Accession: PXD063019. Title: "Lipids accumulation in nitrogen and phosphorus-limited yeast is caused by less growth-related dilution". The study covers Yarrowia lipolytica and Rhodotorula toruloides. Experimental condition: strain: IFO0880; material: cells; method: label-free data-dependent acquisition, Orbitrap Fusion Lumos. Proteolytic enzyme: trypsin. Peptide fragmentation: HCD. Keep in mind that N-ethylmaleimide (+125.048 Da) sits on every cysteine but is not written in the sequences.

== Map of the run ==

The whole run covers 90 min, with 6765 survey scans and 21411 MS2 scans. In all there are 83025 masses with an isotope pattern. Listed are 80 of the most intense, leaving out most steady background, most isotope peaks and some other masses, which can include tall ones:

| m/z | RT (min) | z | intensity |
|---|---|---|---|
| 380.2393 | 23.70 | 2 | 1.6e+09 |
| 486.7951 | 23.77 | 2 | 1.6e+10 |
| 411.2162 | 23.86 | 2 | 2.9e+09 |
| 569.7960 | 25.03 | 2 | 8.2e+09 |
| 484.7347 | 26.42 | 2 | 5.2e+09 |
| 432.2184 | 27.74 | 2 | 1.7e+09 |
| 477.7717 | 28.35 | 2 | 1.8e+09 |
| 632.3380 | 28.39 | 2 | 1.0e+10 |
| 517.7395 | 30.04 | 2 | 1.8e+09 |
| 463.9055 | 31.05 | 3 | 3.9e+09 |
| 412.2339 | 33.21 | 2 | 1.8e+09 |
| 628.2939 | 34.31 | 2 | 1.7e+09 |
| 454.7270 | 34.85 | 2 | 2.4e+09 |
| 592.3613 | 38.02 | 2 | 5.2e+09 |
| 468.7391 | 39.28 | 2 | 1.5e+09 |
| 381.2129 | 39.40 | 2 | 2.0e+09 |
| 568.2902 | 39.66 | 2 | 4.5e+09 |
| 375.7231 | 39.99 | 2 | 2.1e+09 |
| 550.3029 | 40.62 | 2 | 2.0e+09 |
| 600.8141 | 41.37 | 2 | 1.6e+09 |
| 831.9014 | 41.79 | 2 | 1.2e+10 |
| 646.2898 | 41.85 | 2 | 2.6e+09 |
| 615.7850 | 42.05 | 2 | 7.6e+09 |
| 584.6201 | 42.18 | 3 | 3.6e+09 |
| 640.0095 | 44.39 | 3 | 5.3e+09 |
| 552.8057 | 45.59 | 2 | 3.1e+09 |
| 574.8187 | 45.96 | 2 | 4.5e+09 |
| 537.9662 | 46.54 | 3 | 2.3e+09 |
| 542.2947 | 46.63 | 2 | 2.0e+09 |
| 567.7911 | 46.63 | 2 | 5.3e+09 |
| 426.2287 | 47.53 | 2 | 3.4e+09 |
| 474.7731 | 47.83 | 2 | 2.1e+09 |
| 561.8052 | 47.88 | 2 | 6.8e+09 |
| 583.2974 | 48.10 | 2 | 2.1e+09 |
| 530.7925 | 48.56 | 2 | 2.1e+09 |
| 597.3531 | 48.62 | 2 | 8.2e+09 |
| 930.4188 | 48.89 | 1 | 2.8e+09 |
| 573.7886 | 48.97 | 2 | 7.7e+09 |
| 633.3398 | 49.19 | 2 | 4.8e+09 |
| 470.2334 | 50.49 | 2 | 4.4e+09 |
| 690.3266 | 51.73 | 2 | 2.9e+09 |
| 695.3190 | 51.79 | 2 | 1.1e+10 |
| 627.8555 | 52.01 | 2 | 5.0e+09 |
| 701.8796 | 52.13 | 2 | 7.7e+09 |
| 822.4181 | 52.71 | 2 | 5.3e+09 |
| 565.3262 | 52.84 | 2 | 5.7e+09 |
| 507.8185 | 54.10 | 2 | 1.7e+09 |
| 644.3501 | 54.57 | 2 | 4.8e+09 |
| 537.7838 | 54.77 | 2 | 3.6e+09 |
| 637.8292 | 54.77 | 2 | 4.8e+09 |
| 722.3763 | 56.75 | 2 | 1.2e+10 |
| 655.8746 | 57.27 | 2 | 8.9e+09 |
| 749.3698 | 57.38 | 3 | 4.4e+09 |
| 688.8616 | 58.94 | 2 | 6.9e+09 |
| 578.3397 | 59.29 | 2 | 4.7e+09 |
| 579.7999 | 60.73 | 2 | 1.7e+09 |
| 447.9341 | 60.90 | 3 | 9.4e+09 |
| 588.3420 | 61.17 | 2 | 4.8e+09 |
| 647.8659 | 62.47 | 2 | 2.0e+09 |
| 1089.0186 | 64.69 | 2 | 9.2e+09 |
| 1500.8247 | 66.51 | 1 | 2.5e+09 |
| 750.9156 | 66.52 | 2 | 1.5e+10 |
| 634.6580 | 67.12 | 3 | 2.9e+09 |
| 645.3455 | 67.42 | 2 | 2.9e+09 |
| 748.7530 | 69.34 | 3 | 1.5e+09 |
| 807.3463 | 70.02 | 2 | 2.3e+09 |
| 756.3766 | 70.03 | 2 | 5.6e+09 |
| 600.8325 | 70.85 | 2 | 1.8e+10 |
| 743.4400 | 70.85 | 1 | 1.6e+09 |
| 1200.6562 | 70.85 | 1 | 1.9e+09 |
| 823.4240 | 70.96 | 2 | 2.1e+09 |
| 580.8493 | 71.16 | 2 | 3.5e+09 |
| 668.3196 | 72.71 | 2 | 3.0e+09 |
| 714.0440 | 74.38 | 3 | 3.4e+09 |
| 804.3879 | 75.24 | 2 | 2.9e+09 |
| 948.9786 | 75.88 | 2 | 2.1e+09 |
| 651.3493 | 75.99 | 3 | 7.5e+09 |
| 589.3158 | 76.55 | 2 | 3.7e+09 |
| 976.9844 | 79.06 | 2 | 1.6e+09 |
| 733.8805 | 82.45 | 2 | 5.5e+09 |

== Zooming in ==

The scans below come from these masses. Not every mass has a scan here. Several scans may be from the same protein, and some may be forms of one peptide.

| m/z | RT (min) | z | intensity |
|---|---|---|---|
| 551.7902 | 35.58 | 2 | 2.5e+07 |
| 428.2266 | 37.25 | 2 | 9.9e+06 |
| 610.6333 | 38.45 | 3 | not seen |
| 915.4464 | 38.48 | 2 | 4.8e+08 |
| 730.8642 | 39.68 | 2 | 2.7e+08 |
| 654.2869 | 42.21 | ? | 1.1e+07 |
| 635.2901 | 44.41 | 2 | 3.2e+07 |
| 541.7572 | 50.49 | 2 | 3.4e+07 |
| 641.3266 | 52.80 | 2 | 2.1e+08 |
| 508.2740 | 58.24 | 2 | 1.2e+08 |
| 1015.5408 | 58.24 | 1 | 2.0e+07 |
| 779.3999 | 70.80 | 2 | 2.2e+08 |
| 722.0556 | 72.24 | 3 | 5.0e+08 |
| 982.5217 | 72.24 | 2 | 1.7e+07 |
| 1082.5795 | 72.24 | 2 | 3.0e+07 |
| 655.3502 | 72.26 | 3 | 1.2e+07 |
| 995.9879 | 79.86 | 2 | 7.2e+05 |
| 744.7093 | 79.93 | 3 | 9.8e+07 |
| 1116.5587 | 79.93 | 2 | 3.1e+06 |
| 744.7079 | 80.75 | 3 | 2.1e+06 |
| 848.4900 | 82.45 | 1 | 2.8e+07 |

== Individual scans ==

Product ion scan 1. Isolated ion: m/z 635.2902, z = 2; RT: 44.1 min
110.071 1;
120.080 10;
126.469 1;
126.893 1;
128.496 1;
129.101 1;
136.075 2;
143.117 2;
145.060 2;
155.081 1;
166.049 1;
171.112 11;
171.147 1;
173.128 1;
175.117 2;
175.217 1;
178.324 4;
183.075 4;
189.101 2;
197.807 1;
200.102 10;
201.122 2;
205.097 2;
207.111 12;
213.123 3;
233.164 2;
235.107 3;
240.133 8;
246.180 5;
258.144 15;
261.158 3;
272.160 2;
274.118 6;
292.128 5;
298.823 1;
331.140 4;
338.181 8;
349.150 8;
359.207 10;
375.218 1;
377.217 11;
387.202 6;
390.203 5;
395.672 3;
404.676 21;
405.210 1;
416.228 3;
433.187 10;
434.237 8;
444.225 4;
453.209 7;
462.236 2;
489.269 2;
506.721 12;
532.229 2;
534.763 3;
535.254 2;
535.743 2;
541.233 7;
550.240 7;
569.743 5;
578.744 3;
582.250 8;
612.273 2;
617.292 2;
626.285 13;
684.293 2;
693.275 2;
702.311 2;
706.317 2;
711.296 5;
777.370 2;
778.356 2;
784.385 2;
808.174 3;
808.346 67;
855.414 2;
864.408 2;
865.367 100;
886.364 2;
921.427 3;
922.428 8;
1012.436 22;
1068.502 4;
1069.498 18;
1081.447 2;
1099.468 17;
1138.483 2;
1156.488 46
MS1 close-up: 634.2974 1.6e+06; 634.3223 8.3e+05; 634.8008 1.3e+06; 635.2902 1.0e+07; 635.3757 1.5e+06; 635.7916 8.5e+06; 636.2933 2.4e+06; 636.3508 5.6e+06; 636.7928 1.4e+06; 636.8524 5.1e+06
Interpretation: IGSFGPEEDRY, 99%
Source protein: Acetyl-CoA carboxylase (FGENESH: predicted gene_1.238, A0A0K3C6V6)
Marked peaks: 120.08: imm(F), 136.08: imm(Y), 143.12: a(2), 145.06: GS internal, 155.08: GP internal, 171.11: b(2), 205.10: FG internal, 207.11: SF-CO internal, 235.11: SF internal, 240.13: b(3)-H2O, 258.14: b(3), 274.12: GSF-H2O internal, 292.13: GSF internal, 338.18: y(2), 349.15: GSFG internal, 377.22: a(4), 387.20: b(4)-H2O, 395.67: y(6)-H2O++, 404.68: y(6)++, 405.21: b(4), 433.19: y(7)++, 434.24: a(5), 444.23: b(5)-H2O, 453.21: y(3), 462.24: b(5), 506.72: y(8)++, 535.74: b(10)-H2O++, 541.23: y(9)-H2O++, 550.24: y(9)++, 569.74: y(10)-H2O++, 578.74: y(10)++, 582.25: y(4), 626.29: precursor-H2O++, 711.30: y(5), 808.35: y(6), 865.37: y(7), 1012.44: y(8), 1081.45: y(9)-H2O, 1099.47: y(9), 1138.48: y(10)-H2O, 1156.49: y(10)

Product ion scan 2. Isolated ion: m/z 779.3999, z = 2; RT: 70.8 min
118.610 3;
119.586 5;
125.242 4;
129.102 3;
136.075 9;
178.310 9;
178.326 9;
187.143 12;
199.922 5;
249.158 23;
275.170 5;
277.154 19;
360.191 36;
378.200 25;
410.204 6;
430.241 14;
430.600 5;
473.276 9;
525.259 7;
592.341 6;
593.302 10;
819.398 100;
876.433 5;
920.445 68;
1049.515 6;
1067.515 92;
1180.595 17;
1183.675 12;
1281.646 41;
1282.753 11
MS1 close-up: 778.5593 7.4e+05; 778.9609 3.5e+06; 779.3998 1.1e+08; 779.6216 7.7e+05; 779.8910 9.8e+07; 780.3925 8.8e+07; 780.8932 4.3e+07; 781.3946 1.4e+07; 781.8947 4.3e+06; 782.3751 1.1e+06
Interpretation: IYTIFTPEYPTGR, 99%
Source protein: Acetyl-CoA carboxylase (FGENESH: predicted gene_1.238, A0A0K3C6V6)
Marked peaks: 136.08: imm(Y), 249.16: a(2), 277.15: b(2), 360.19: b(3)-H2O, 378.20: b(3), 410.20: y(7)++, 430.24: y(4), 473.28: b(4)-H2O, 525.26: y(9)-H2O++, 593.30: y(5), 819.40: y(7), 920.45: y(8), 1067.52: y(9), 1180.60: y(10), 1281.65: y(11)

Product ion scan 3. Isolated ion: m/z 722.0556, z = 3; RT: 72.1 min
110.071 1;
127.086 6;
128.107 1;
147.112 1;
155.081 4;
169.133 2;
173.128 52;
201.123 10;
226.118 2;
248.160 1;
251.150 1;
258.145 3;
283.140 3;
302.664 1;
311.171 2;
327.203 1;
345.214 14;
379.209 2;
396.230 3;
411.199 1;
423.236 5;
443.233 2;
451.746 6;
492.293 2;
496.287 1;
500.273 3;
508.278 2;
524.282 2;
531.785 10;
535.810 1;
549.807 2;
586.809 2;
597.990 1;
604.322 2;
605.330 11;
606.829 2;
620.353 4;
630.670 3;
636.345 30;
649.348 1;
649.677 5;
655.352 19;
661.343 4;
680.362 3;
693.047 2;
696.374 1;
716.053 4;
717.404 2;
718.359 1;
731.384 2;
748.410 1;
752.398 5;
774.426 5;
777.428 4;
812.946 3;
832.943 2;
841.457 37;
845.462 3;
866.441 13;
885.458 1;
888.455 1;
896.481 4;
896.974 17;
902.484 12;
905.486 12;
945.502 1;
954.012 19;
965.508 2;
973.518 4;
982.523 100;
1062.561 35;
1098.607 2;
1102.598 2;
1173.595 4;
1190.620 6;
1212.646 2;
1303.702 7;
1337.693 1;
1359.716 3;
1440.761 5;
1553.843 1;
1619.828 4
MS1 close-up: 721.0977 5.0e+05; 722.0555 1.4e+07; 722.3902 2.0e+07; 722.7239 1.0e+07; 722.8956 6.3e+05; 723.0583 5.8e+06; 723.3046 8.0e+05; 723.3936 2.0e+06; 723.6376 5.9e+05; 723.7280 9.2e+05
Interpretation: SIGPQGALHLQPVNFPYPTK, 99%
Source protein: Acetyl-CoA carboxylase (FGENESH: predicted gene_1.238, A0A0K3C6V6)
Marked peaks: 110.07: imm(H), 127.09: GP-CO internal, 147.11: y(1), 155.08: GP internal, 173.13: a(2), 201.12: b(2), 226.12: PQ internal, 248.16: y(2), 251.15: LH internal, 258.15: b(3), 283.14: GPQ internal, 311.17: PVN internal, 327.20: y(3)-H2O, 345.21: y(3), 379.21: HLQ internal, 492.29: LHLQ internal, 508.28: y(4), 531.79: y(9)++, 586.81: y(10)-H2O++, 604.32: PQGALH internal, 605.33: y(5), 636.35: y(17)+++, 655.35: y(18)+++, 693.05: y(19)+++, 716.05: precursor-H2O+++, 718.36: PVNFPY internal, 752.40: y(6), 777.43: y(13)++, 812.95: y(14)++, 832.94: y(15)-NH3++, 841.46: y(15)++, 866.44: y(7), 896.48: y(16)-H2O++, 896.97: y(16)-NH3++, 905.49: y(16)++, 945.50: y(17)-NH3++, 954.01: y(17)++, 965.51: y(8), 973.52: y(18)-H2O++, 982.52: y(18)++, 1062.56: y(9), 1102.60: b(11), 1173.60: y(10)-NH3, 1190.62: y(10), 1303.70: y(11), 1440.76: y(12), 1553.84: y(13)

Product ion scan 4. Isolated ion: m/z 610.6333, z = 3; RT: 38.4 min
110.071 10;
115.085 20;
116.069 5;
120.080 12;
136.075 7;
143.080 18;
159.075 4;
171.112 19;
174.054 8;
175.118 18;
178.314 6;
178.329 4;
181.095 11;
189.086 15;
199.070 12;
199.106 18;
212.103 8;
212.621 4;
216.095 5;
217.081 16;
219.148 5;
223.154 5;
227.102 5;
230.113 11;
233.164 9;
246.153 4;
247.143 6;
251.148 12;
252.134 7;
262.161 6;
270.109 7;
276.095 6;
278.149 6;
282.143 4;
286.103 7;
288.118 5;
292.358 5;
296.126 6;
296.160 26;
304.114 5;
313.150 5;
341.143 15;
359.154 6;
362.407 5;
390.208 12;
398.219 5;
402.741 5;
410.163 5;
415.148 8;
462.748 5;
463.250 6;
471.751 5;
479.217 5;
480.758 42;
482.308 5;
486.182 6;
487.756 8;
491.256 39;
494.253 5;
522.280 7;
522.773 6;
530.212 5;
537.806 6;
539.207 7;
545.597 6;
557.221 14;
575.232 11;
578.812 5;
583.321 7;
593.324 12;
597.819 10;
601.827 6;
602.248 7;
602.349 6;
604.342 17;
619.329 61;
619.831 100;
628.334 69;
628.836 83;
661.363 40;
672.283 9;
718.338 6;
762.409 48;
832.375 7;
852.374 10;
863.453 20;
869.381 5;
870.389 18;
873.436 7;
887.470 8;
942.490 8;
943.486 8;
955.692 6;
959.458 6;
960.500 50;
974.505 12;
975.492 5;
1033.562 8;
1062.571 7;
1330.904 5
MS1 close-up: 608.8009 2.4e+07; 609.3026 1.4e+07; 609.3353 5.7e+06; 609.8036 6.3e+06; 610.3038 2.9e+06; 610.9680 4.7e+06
Interpretation: AASESEPPTPTTGLTSQR, 99%
Source protein: Acetyl-CoA carboxylase (FGENESH: predicted gene_1.238, A0A0K3C6V6)
Marked peaks: 115.09: a(2), 143.08: b(2), 159.08: AS internal, 171.11: GL internal, 175.12: y(1), 181.10: PT-H2O internal, 189.09: TS internal, 199.07: SE-H2O internal, 199.11: PT internal, 212.10: b(3)-H2O, 217.08: SE internal, 227.10: EP internal, 230.11: b(3), 270.11: ASE-H2O internal, 278.15: PPT-H2O internal, 286.10: SES-H2O internal, 288.12: ASE internal, 296.16: PPT internal, 304.11: SES internal, 341.14: b(4)-H2O, 359.15: b(4), 390.21: y(3), 471.75: y(9)-H2O++, 480.76: y(9)++, 491.26: y(4), 522.28: y(10)-H2O++, 522.77: y(10)-NH3++, 557.22: b(6)-H2O, 575.23: b(6), 604.34: y(5), 619.33: y(12)-H2O++, 619.83: y(12)-NH3++, 628.33: y(12)++, 628.84: y(12)++ iso1, 661.36: y(6), 672.28: b(7), 762.41: y(7), 852.37: b(9)-H2O, 863.45: y(8), 870.39: b(9), 942.49: y(9)-H2O, 943.49: y(9)-NH3, 960.50: y(9)

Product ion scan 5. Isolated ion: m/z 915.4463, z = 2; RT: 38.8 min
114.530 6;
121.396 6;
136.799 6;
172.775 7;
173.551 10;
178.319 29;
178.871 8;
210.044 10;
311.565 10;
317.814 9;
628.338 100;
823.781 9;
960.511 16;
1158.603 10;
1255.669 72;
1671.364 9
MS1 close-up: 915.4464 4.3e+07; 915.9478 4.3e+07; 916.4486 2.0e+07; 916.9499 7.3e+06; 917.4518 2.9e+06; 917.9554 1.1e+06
Interpretation: AASESEPPTPTTGLTSQR, 60%
Source protein: Acetyl-CoA carboxylase (FGENESH: predicted gene_1.238, A0A0K3C6V6), if the peptide is right
Marked peaks: 628.34: y(12)++, 960.51: y(9), 1158.60: y(11), 1255.67: y(12)

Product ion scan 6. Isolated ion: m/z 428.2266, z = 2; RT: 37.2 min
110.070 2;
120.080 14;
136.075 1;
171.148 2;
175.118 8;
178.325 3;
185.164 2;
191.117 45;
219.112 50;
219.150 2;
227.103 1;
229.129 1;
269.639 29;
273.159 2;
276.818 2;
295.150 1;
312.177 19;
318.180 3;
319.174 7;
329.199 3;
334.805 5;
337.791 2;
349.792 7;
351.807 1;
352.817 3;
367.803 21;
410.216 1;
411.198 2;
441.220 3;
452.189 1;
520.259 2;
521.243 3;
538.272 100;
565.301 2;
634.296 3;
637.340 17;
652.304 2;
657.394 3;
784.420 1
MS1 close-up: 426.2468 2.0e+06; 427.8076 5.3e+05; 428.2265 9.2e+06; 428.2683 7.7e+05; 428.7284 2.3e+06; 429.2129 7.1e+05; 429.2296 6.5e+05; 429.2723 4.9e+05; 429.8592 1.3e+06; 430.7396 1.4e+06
Interpretation: AFVPEHR, 99%
Source protein: Acetyl-CoA carboxylase (FGENESH: predicted gene_1.238, A0A0K3C6V6)
Marked peaks: 110.07: imm(H), 120.08: imm(F), 175.12: y(1), 191.12: a(2), 219.11: b(2), 227.10: PE internal, 269.64: y(4)++, 295.15: y(2)-NH3, 312.18: y(2), 318.18: b(3), 319.17: y(5)++, 441.22: y(3), 520.26: y(4)-H2O, 521.24: y(4)-NH3, 538.27: y(4), 637.34: y(5)

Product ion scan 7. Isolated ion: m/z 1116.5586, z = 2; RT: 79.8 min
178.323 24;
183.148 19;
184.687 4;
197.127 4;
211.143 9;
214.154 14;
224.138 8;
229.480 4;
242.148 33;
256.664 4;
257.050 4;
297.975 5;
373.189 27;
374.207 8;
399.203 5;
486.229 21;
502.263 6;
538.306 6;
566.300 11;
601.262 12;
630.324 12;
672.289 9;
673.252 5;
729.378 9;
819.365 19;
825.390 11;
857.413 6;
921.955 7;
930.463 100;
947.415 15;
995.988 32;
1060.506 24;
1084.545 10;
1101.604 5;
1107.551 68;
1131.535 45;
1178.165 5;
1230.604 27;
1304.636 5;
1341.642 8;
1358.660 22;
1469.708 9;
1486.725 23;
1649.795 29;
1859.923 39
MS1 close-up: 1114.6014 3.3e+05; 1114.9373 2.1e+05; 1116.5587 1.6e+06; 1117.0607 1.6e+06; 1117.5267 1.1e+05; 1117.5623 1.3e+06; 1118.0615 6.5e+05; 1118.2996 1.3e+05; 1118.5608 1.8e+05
Interpretation: QLMPIYQQVALQFADSHDK, 99%
Source protein: Acetyl-CoA carboxylase (FGENESH: predicted gene_1.238, A0A0K3C6V6)
Marked peaks: 183.15: PI-CO internal, 211.14: PI internal, 214.15: a(2), 224.14: b(2)-H2O, 242.15: b(2), 373.19: b(3), 374.21: PIY internal, 399.20: y(3), 486.23: y(4), 502.26: PIYQ internal, 566.30: b(5)-NH3, 601.26: y(5), 630.32: PIYQQ internal, 672.29: y(6), 819.37: y(7), 825.39: y(14)++, 857.41: b(7)-NH3, 921.96: y(16)-NH3++, 930.46: y(16)++, 947.42: y(8), 995.99: y(17)++, 1060.51: y(9), 1084.55: b(9)-NH3, 1107.55: precursor-H2O++, 1131.54: y(10), 1230.60: y(11), 1341.64: y(12)-NH3, 1358.66: y(12), 1469.71: y(13)-NH3, 1486.73: y(13), 1649.80: y(14), 1859.92: y(16)

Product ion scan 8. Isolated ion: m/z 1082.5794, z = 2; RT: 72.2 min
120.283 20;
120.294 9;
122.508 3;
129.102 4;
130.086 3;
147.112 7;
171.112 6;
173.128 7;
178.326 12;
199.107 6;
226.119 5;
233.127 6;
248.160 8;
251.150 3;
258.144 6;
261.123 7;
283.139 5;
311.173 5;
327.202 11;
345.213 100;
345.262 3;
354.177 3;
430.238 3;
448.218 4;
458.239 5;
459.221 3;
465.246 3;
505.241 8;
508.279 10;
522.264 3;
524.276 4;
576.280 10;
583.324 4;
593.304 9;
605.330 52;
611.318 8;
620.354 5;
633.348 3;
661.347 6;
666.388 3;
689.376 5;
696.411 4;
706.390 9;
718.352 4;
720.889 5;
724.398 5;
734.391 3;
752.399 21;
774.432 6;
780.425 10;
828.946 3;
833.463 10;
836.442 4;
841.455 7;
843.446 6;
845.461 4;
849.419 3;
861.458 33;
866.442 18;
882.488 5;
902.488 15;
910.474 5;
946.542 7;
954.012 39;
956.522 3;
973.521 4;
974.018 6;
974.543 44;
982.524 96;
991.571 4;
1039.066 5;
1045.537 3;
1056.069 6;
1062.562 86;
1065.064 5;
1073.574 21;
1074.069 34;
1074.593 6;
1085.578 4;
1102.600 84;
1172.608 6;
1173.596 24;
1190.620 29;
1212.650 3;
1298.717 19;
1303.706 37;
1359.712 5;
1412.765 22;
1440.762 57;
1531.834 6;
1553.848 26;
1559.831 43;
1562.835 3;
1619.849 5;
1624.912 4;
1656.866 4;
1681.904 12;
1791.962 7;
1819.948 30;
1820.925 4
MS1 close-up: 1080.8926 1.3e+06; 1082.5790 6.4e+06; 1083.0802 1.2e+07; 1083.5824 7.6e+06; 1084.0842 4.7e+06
The same neutral mass as scan 3, in a different charge state and at about the same time. The peaks in common include that scan's y(9), y(10), y(11), y(12), y(13), y(15)++, y(17)++ and y(18)++.
Interpretation: SIGPQGALHLQPVNFPYPTK, 99%
Source protein: Acetyl-CoA carboxylase (FGENESH: predicted gene_1.238, A0A0K3C6V6)
Marked peaks: 129.10: y(1)-H2O, 130.09: y(1)-NH3, 147.11: y(1), 171.11: IG internal, 173.13: a(2), 199.11: PT internal, 226.12: PQ internal, 233.13: PY-CO internal, 248.16: y(2), 251.15: LH internal, 258.14: b(3), 261.12: PY internal, 283.14: GPQ internal, 311.17: PVN internal, 327.20: y(3)-H2O, 345.21: y(3), 354.18: PQGA internal, 458.24: PVNF internal, 459.22: PYPT internal, 465.25: b(5)-H2O, 505.24: FPYP internal, 508.28: y(4), 522.26: b(6)-H2O, 593.30: b(7)-H2O, 605.33: y(5), 611.32: b(7), 706.39: b(8)-H2O, 718.35: PVNFPY internal, 720.89: y(12)++, 724.40: b(8), 734.39: y(6)-H2O, 752.40: y(6), 780.43: b(15)++, 828.95: b(16)++, 833.46: a(9), 841.46: y(15)++, 843.45: b(9)-H2O, 849.42: y(7)-NH3, 861.46: b(9), 866.44: y(7), 910.47: b(17)++, 946.54: a(10), 954.01: y(17)++, 973.52: y(18)-H2O++, 974.02: y(18)-NH3++, 974.54: b(10), 982.52: y(18)++, 1039.07: y(19)++, 1045.54: y(9)-NH3, 1062.56: y(9), 1073.57: precursor-H2O++, 1074.07: precursor-NH3++, 1085.58: b(11)-NH3, 1102.60: b(11), 1172.61: y(10)-H2O, 1173.60: y(10)-NH3, 1190.62: y(10), 1298.72: b(13), 1303.71: y(11), 1412.77: b(14), 1440.76: y(12), 1531.83: a(15), 1553.85: y(13), 1559.83: b(15), 1681.90: y(15), 1791.96: y(16)-H2O, 1819.95: b(17)

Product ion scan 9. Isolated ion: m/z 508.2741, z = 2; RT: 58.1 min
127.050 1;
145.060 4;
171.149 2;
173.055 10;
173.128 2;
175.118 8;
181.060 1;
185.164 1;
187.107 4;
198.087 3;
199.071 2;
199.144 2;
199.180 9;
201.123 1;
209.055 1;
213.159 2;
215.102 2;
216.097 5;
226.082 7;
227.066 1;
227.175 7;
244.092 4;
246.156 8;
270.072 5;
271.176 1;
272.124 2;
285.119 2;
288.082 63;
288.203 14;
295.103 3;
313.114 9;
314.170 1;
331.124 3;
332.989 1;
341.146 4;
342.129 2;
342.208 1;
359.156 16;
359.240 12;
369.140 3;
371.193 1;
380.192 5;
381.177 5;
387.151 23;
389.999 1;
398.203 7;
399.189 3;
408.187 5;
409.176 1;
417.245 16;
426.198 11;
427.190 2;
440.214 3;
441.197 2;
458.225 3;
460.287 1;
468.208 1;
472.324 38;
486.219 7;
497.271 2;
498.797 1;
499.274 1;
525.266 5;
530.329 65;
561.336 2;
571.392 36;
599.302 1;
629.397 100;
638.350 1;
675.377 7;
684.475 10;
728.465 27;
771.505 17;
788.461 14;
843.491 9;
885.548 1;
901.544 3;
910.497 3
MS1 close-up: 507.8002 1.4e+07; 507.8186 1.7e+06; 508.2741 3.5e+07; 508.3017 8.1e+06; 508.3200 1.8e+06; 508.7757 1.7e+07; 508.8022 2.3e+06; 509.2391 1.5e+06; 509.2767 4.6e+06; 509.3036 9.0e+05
Interpretation: DGDVVLELR, 99%
Source protein: Acetyl-CoA carboxylase (FGENESH: predicted gene_1.238, A0A0K3C6V6)
Marked peaks: 145.06: a(2), 171.15: VV-CO internal, 173.06: b(2), 175.12: y(1), 185.16: VL-CO internal, 187.11: DV-CO internal, 199.14: VV internal, 213.16: VL internal, 215.10: DV internal, 270.07: b(3)-H2O, 271.18: y(2)-NH3, 272.12: GDV internal, 288.08: b(3), 288.20: y(2), 314.17: DVV internal, 359.16: a(4), 369.14: b(4)-H2O, 371.19: GDVV internal, 387.15: b(4), 417.25: y(3), 458.23: a(5), 468.21: b(5)-H2O, 486.22: b(5), 499.27: precursor-H2O++, 530.33: y(4), 599.30: b(6), 629.40: y(5), 728.47: y(6), 843.49: y(7)

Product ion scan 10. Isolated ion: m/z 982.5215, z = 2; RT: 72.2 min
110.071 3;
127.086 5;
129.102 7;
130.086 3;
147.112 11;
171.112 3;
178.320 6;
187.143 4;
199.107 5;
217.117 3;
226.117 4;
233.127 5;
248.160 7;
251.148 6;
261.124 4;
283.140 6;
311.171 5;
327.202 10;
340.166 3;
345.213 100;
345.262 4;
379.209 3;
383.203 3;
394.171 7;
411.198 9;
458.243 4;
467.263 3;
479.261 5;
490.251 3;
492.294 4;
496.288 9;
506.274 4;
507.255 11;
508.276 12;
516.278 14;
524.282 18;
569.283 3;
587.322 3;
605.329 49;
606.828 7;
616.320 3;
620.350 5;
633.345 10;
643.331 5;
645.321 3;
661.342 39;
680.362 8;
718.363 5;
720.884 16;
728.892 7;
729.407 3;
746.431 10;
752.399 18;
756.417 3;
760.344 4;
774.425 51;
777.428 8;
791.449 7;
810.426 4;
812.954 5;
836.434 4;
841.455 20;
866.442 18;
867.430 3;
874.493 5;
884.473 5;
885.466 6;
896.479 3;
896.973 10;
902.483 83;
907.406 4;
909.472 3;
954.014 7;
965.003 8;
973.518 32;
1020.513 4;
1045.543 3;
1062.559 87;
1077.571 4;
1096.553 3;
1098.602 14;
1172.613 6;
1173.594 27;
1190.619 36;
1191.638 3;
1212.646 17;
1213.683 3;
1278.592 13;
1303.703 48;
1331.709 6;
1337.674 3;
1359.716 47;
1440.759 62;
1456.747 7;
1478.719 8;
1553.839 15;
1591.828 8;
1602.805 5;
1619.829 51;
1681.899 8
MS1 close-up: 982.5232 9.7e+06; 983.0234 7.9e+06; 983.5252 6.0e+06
Against scan 8, the neutral mass is about 200.12 Da lighter. The two peak together, so the shorter may have broken off the longer in the ion source. Shared peaks include that scan's y(10), y(11), y(12), y(12)++, y(13), y(15), y(15)++ and y(17)++. Shifted by that mass: that scan's b(7) to 411.20 (b(5) here), b(8) to 524.28 (b(6) here), b(9) to 661.34 (b(7) here), b(10) to 774.43 (b(8) here), b(11) to 902.48 (b(9) here).
Interpretation: GPQGALHLQPVNFPYPTK, 99%
Source protein: Acetyl-CoA carboxylase (FGENESH: predicted gene_1.238, A0A0K3C6V6)
Marked peaks: 110.07: imm(H), 127.09: a(2), 129.10: y(1)-H2O, 130.09: y(1)-NH3, 147.11: y(1), 171.11: PT-CO internal, 199.11: PT internal, 226.12: PQ internal, 233.13: PY-CO internal, 248.16: y(2), 251.15: LH internal, 261.12: PY internal, 283.14: b(3), 311.17: PVN internal, 327.20: y(3)-H2O, 345.21: y(3), 379.21: HLQ internal, 383.20: a(5), 394.17: b(5)-NH3, 411.20: b(5), 458.24: PVNF internal, 467.26: PQGAL internal, 492.29: LHLQ internal, 496.29: a(6), 506.27: b(6)-H2O, 507.26: b(6)-NH3, 508.28: y(4), 524.28: b(6), 587.32: y(5)-H2O, 605.33: y(5), 606.83: b(12)++, 633.35: a(7), 643.33: b(7)-H2O, 661.34: b(7), 680.36: b(13)++, 720.88: y(12)++, 728.89: b(14)++, 746.43: a(8), 752.40: y(6), 756.42: b(8)-H2O, 774.43: b(8), 777.43: y(13)++, 810.43: b(15)++, 841.46: y(15)++, 866.44: y(7), 874.49: a(9), 884.47: b(9)-H2O, 885.47: b(9)-NH3, 896.48: y(16)-H2O++, 896.97: y(16)-NH3++, 902.48: b(9), 909.47: b(17)++, 954.01: y(17)++, 973.52: precursor-H2O++, 1045.54: y(9)-NH3, 1062.56: y(9), 1098.60: b(11), 1172.61: y(10)-H2O, 1173.59: y(10)-NH3, 1190.62: y(10), 1212.65: b(12), 1303.70: y(11), 1359.72: b(13), 1440.76: y(12), 1553.84: y(13), 1591.83: a(15), 1602.81: b(15)-NH3, 1619.83: b(15), 1681.90: y(15)

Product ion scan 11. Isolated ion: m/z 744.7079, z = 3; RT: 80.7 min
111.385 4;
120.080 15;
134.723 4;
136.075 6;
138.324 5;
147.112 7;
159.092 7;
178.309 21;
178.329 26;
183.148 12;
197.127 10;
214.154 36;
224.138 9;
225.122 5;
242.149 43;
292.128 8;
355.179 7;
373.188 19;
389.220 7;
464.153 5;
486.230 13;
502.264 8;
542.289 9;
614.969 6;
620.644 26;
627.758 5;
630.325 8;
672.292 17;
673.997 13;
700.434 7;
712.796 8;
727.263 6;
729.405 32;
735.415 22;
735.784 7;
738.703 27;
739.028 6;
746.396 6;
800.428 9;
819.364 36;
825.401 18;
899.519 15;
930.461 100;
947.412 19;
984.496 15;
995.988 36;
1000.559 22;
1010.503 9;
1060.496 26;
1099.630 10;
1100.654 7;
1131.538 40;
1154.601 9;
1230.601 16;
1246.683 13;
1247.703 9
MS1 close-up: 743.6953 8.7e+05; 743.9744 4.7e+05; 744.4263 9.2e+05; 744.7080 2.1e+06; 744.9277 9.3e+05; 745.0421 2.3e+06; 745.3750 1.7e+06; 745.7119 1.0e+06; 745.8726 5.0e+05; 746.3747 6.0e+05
Same neutral mass as scan 7, at another charge. Recurring here: scan 7's y(7), y(8), y(9), y(10), y(11), y(14)++, y(16)++ and y(17)++.
Interpretation: QLMPIYQQVALQFADSHDK, 99%
Source protein: Acetyl-CoA carboxylase (FGENESH: predicted gene_1.238, A0A0K3C6V6)
Marked peaks: 120.08: imm(F), 136.08: imm(Y), 147.11: y(1), 214.15: a(2), 224.14: b(2)-H2O, 225.12: b(2)-NH3, 242.15: b(2), 292.13: y(5)-H2O++, 355.18: b(3)-H2O, 373.19: b(3), 486.23: y(4), 502.26: PIYQ internal, 620.64: y(16)+++, 630.33: PIYQQ internal, 672.29: y(6), 738.70: precursor-H2O+++, 739.03: precursor-NH3+++, 746.40: b(6), 819.36: y(7), 825.40: y(14)++, 930.46: y(16)++, 947.41: y(8), 984.50: b(8)-H2O, 995.99: y(17)++, 1060.50: y(9), 1131.54: y(10), 1154.60: b(10)-H2O, 1230.60: y(11)
Probable co-eluting peptide: QLFVTGLPLGVSEK (2+), giving 729.41: y(7), 899.52: y(9), 1000.56: y(10), 1099.63: y(11)

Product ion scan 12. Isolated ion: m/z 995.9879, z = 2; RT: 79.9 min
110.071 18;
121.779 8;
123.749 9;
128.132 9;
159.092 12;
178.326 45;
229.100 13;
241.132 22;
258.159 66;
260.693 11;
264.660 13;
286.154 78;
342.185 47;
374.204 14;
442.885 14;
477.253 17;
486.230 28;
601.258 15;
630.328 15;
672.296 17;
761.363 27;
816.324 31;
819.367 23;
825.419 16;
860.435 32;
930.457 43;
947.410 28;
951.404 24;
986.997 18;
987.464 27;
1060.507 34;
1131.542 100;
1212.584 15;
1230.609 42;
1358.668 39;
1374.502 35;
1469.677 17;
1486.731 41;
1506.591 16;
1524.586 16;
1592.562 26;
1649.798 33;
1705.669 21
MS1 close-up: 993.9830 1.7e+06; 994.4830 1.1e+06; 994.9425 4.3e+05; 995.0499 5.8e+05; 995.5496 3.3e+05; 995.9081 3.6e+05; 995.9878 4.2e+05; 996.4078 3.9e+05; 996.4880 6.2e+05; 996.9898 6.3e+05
Relative to scan 11, the neutral mass is about 241.14 Da lighter. The peaks in common include scan 11's y(4), y(6), y(7), y(8), y(9), y(10), y(11) and y(16)++.
Interpretation: MPIYQQVALQFADSHDK, 99%
Source protein: Acetyl-CoA carboxylase (FGENESH: predicted gene_1.238, A0A0K3C6V6)
Marked peaks: 110.07: imm(H), 229.10: b(2), 342.19: b(3), 486.23: y(4), 601.26: y(5), 630.33: PIYQQ internal, 672.30: y(6), 761.36: b(6), 819.37: y(7), 860.44: b(7), 930.46: y(16)++, 947.41: y(8), 987.46: precursor-NH3++, 1060.51: y(9), 1131.54: y(10), 1230.61: y(11), 1358.67: y(12), 1486.73: y(13), 1649.80: y(14)

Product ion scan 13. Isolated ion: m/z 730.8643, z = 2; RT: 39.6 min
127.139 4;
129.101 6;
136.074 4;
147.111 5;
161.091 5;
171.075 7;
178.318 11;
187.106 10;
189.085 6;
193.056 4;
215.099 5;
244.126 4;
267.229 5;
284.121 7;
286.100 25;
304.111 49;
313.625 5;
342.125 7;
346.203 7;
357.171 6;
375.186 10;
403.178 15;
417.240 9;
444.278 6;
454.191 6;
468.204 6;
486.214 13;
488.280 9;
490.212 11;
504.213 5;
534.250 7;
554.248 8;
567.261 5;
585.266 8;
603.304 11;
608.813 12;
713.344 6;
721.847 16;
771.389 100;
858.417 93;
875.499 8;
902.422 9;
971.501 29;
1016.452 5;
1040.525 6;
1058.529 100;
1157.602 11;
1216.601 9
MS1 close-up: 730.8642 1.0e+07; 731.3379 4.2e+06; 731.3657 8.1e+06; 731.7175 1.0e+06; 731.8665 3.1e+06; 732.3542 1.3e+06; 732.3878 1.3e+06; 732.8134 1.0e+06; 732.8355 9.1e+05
Interpretation: STDVSLSPADAAQAK, 99%
Source protein: Acetyl-CoA carboxylase (FGENESH: predicted gene_1.238, A0A0K3C6V6)
Marked peaks: 129.10: y(1)-H2O, 147.11: y(1), 161.09: a(2), 171.08: b(2)-H2O, 187.11: VS internal, 189.09: b(2), 215.10: DV internal, 284.12: PAD internal, 286.10: b(3)-H2O, 304.11: b(3), 346.20: y(3), 375.19: a(4), 403.18: b(4), 417.24: y(4), 488.28: y(5), 490.21: b(5), 554.25: PADAAQ internal, 603.30: b(6), 721.85: precursor-H2O++, 771.39: y(8), 858.42: b(9), 971.50: y(10), 1040.53: y(11)-H2O, 1058.53: y(11), 1157.60: y(12)

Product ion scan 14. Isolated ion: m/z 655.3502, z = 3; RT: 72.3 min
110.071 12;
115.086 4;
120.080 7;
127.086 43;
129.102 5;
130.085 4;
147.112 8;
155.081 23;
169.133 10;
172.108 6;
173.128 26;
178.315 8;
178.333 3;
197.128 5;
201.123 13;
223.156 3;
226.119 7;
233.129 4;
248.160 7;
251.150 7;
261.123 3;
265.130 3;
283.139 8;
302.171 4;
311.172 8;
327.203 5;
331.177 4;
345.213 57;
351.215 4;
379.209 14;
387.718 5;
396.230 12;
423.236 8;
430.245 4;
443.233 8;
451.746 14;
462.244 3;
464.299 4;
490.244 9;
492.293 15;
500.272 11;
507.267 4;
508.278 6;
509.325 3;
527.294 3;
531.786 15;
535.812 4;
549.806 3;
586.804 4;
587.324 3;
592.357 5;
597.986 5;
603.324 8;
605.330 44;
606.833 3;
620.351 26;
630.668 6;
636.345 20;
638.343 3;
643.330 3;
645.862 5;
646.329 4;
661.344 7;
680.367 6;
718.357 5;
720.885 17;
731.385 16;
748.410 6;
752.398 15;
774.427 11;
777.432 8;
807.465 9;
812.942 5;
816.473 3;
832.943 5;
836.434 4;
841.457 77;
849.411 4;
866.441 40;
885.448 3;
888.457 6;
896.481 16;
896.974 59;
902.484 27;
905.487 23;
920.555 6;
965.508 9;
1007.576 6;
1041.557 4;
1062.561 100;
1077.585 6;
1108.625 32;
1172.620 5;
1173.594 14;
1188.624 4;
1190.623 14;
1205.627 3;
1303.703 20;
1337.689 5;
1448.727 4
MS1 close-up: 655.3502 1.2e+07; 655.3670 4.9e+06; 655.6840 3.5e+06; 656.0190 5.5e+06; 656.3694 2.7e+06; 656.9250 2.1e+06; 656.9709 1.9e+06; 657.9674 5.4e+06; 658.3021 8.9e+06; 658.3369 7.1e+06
Same neutral mass as scan 10, in a different charge state and at about the same time. Shared peaks include that scan's y(6), y(7), y(9), y(10), y(11), y(12)++, y(13)++ and y(15)++.
Interpretation: GPQGALHLQPVNFPYPTK, 99%
Source protein: Acetyl-CoA carboxylase (FGENESH: predicted gene_1.238, A0A0K3C6V6)
Marked peaks: 110.07: imm(H), 120.08: imm(F), 127.09: a(2), 129.10: y(1)-H2O, 130.09: y(1)-NH3, 147.11: y(1), 155.08: b(2), 169.13: PV-CO internal, 197.13: PV internal, 223.16: LH-CO internal, 226.12: PQ internal, 233.13: PY-CO internal, 248.16: y(2), 251.15: LH internal, 261.12: PY internal, 265.13: b(3)-H2O, 283.14: b(3), 311.17: PVN internal, 327.20: y(3)-H2O, 331.18: b(7)++, 345.21: y(3), 379.21: HLQ internal, 387.72: b(8)++, 443.23: b(9)-NH3++, 451.75: b(9)++, 492.29: LHLQ internal, 500.27: b(10)++, 508.28: y(4), 531.79: y(9)++, 549.81: b(11)++, 586.80: y(10)-H2O++, 587.32: y(5)-H2O, 605.33: y(5), 606.83: b(12)++, 636.35: y(17)+++, 643.33: b(7)-H2O, 661.34: b(7), 680.37: b(13)++, 718.36: PVNFPY internal, 720.89: y(12)++, 752.40: y(6), 774.43: b(8), 777.43: y(13)++, 812.94: y(14)++, 832.94: y(15)-NH3++, 841.46: y(15)++, 849.41: y(7)-NH3, 866.44: y(7), 896.48: y(16)-H2O++, 896.97: y(16)-NH3++, 902.48: b(9), 905.49: y(16)++, 965.51: y(8), 1062.56: y(9), 1172.62: y(10)-H2O, 1173.59: y(10)-NH3, 1190.62: y(10), 1303.70: y(11)

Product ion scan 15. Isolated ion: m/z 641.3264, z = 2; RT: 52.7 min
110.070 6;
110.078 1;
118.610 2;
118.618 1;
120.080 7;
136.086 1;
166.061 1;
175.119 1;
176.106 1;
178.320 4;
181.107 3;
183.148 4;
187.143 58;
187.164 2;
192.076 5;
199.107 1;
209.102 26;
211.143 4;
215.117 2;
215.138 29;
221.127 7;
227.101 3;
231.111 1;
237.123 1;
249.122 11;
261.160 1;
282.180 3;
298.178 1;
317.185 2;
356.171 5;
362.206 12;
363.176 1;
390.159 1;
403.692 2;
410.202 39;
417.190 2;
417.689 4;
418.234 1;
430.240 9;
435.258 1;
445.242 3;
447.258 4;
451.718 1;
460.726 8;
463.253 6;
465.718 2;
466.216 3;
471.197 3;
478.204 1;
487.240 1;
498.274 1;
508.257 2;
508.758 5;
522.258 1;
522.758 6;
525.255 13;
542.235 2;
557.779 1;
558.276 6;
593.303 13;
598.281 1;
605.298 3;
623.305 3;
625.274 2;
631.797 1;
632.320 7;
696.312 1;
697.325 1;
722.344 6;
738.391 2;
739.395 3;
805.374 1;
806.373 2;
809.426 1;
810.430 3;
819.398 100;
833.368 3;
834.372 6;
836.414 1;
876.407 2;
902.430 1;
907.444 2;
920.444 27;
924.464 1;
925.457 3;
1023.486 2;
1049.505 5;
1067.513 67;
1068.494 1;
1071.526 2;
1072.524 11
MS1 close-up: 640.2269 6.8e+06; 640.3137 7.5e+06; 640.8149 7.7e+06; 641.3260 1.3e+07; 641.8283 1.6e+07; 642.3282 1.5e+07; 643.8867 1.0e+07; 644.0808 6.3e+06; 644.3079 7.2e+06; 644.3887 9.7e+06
Compared with scan 2, the neutral mass is about 276.15 Da lighter. Recurring here: that scan's y(4), y(5), y(7), y(7)++, y(8) and y(9).
Interpretation: TIFTPEYPTGR, 99%
Source protein: Acetyl-CoA carboxylase (FGENESH: predicted gene_1.238, A0A0K3C6V6)
Marked peaks: 120.08: imm(F), 175.12: y(1), 187.14: a(2), 199.11: TP internal, 215.14: b(2), 221.13: FT-CO internal, 227.10: PE internal, 231.11: FT-H2O internal, 249.12: FT internal, 261.16: IF internal, 362.21: b(3), 410.20: y(7)++, 430.24: y(4), 435.26: a(4), 445.24: b(4)-H2O, 451.72: y(8)-H2O++, 460.73: y(8)++, 463.25: b(4), 525.26: y(9)-H2O++, 593.30: y(5), 632.32: precursor-H2O++, 722.34: y(6), 819.40: y(7), 902.43: y(8)-H2O, 920.44: y(8), 1049.51: y(9)-H2O, 1067.51: y(9)

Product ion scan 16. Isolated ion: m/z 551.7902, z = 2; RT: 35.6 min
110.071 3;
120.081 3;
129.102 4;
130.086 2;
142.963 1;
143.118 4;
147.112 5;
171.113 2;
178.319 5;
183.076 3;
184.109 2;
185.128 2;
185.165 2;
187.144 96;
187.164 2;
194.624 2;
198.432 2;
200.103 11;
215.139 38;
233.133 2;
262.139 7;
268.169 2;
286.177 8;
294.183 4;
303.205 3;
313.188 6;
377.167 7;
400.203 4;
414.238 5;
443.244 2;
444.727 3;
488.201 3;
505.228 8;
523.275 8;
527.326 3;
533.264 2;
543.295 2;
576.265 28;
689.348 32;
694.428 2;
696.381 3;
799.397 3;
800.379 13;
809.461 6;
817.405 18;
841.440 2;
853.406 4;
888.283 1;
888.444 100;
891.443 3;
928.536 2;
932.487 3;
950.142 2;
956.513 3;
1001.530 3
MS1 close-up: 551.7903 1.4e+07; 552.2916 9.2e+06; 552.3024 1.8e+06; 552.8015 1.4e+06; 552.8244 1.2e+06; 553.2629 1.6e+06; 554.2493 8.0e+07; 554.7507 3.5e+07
Interpretation: TLAQLAQDDK, 99%
Source protein: Acetyl-CoA carboxylase (FGENESH: predicted gene_1.238, A0A0K3C6V6)
Marked peaks: 129.10: y(1)-H2O, 130.09: y(1)-NH3, 147.11: y(1), 185.13: LA internal, 187.14: a(2), 200.10: AQ internal, 215.14: b(2), 262.14: y(2), 268.17: b(3)-H2O, 286.18: b(3), 313.19: LAQ internal, 377.17: y(3), 400.20: y(7)-H2O++, 414.24: b(4), 444.73: y(8)++, 488.20: y(4)-NH3, 505.23: y(4), 527.33: b(5), 576.27: y(5), 689.35: y(6), 799.40: y(7)-H2O, 800.38: y(7)-NH3, 817.41: y(7), 841.44: b(8), 888.44: y(8), 1001.53: y(9)

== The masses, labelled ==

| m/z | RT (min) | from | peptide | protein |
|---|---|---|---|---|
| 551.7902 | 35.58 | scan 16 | TLAQLAQDDK | Acetyl-CoA carboxylase (A0A0K3C6V6) |
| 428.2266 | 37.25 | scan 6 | AFVPEHR | Acetyl-CoA carboxylase (A0A0K3C6V6) |
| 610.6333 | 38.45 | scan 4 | AASESEPPTPTTGLTSQR | Acetyl-CoA carboxylase (A0A0K3C6V6) |
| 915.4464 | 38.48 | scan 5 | AASESEPPTPTTGLTSQR (uncertain) | Acetyl-CoA carboxylase (A0A0K3C6V6), if the peptide is right |
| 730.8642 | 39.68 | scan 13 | STDVSLSPADAAQAK | Acetyl-CoA carboxylase (A0A0K3C6V6) |
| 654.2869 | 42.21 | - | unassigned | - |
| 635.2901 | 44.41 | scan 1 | IGSFGPEEDRY | Acetyl-CoA carboxylase (A0A0K3C6V6) |
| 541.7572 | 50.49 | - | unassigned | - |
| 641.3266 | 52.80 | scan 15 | TIFTPEYPTGR | Acetyl-CoA carboxylase (A0A0K3C6V6) |
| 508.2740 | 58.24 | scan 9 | DGDVVLELR | Acetyl-CoA carboxylase (A0A0K3C6V6) |
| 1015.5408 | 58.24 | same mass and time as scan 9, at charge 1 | DGDVVLELR | Acetyl-CoA carboxylase (A0A0K3C6V6) |
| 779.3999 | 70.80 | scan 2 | IYTIFTPEYPTGR | Acetyl-CoA carboxylase (A0A0K3C6V6) |
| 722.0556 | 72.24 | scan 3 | SIGPQGALHLQPVNFPYPTK | Acetyl-CoA carboxylase (A0A0K3C6V6) |
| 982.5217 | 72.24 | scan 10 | GPQGALHLQPVNFPYPTK | Acetyl-CoA carboxylase (A0A0K3C6V6) |
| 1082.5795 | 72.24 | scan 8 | SIGPQGALHLQPVNFPYPTK | Acetyl-CoA carboxylase (A0A0K3C6V6) |
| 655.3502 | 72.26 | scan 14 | GPQGALHLQPVNFPYPTK | Acetyl-CoA carboxylase (A0A0K3C6V6) |
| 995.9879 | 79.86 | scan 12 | MPIYQQVALQFADSHDK | Acetyl-CoA carboxylase (A0A0K3C6V6) |
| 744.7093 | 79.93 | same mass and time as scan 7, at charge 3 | QLMPIYQQVALQFADSHDK | Acetyl-CoA carboxylase (A0A0K3C6V6) |
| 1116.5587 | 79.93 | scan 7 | QLMPIYQQVALQFADSHDK | Acetyl-CoA carboxylase (A0A0K3C6V6) |
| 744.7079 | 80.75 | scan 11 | QLMPIYQQVALQFADSHDK | Acetyl-CoA carboxylase (A0A0K3C6V6) |
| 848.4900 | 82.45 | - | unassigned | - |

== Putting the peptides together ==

- Scans 1, 2, 3, 4, 6, 7, 8, 9, 10, 11, 12, 13, 14, 15 and 16: 12 peptides of Acetyl-CoA carboxylase (FGENESH: predicted gene_1.238, A0A0K3C6V6). These scans cover residues 944-952, 1137-1154, 1474-1493, 1569-1581, 1594-1604, 1808-1814, 2060-2074, 2083-2101 and 2199-2208 of its 2233 residues. Scan 5 may belong here too.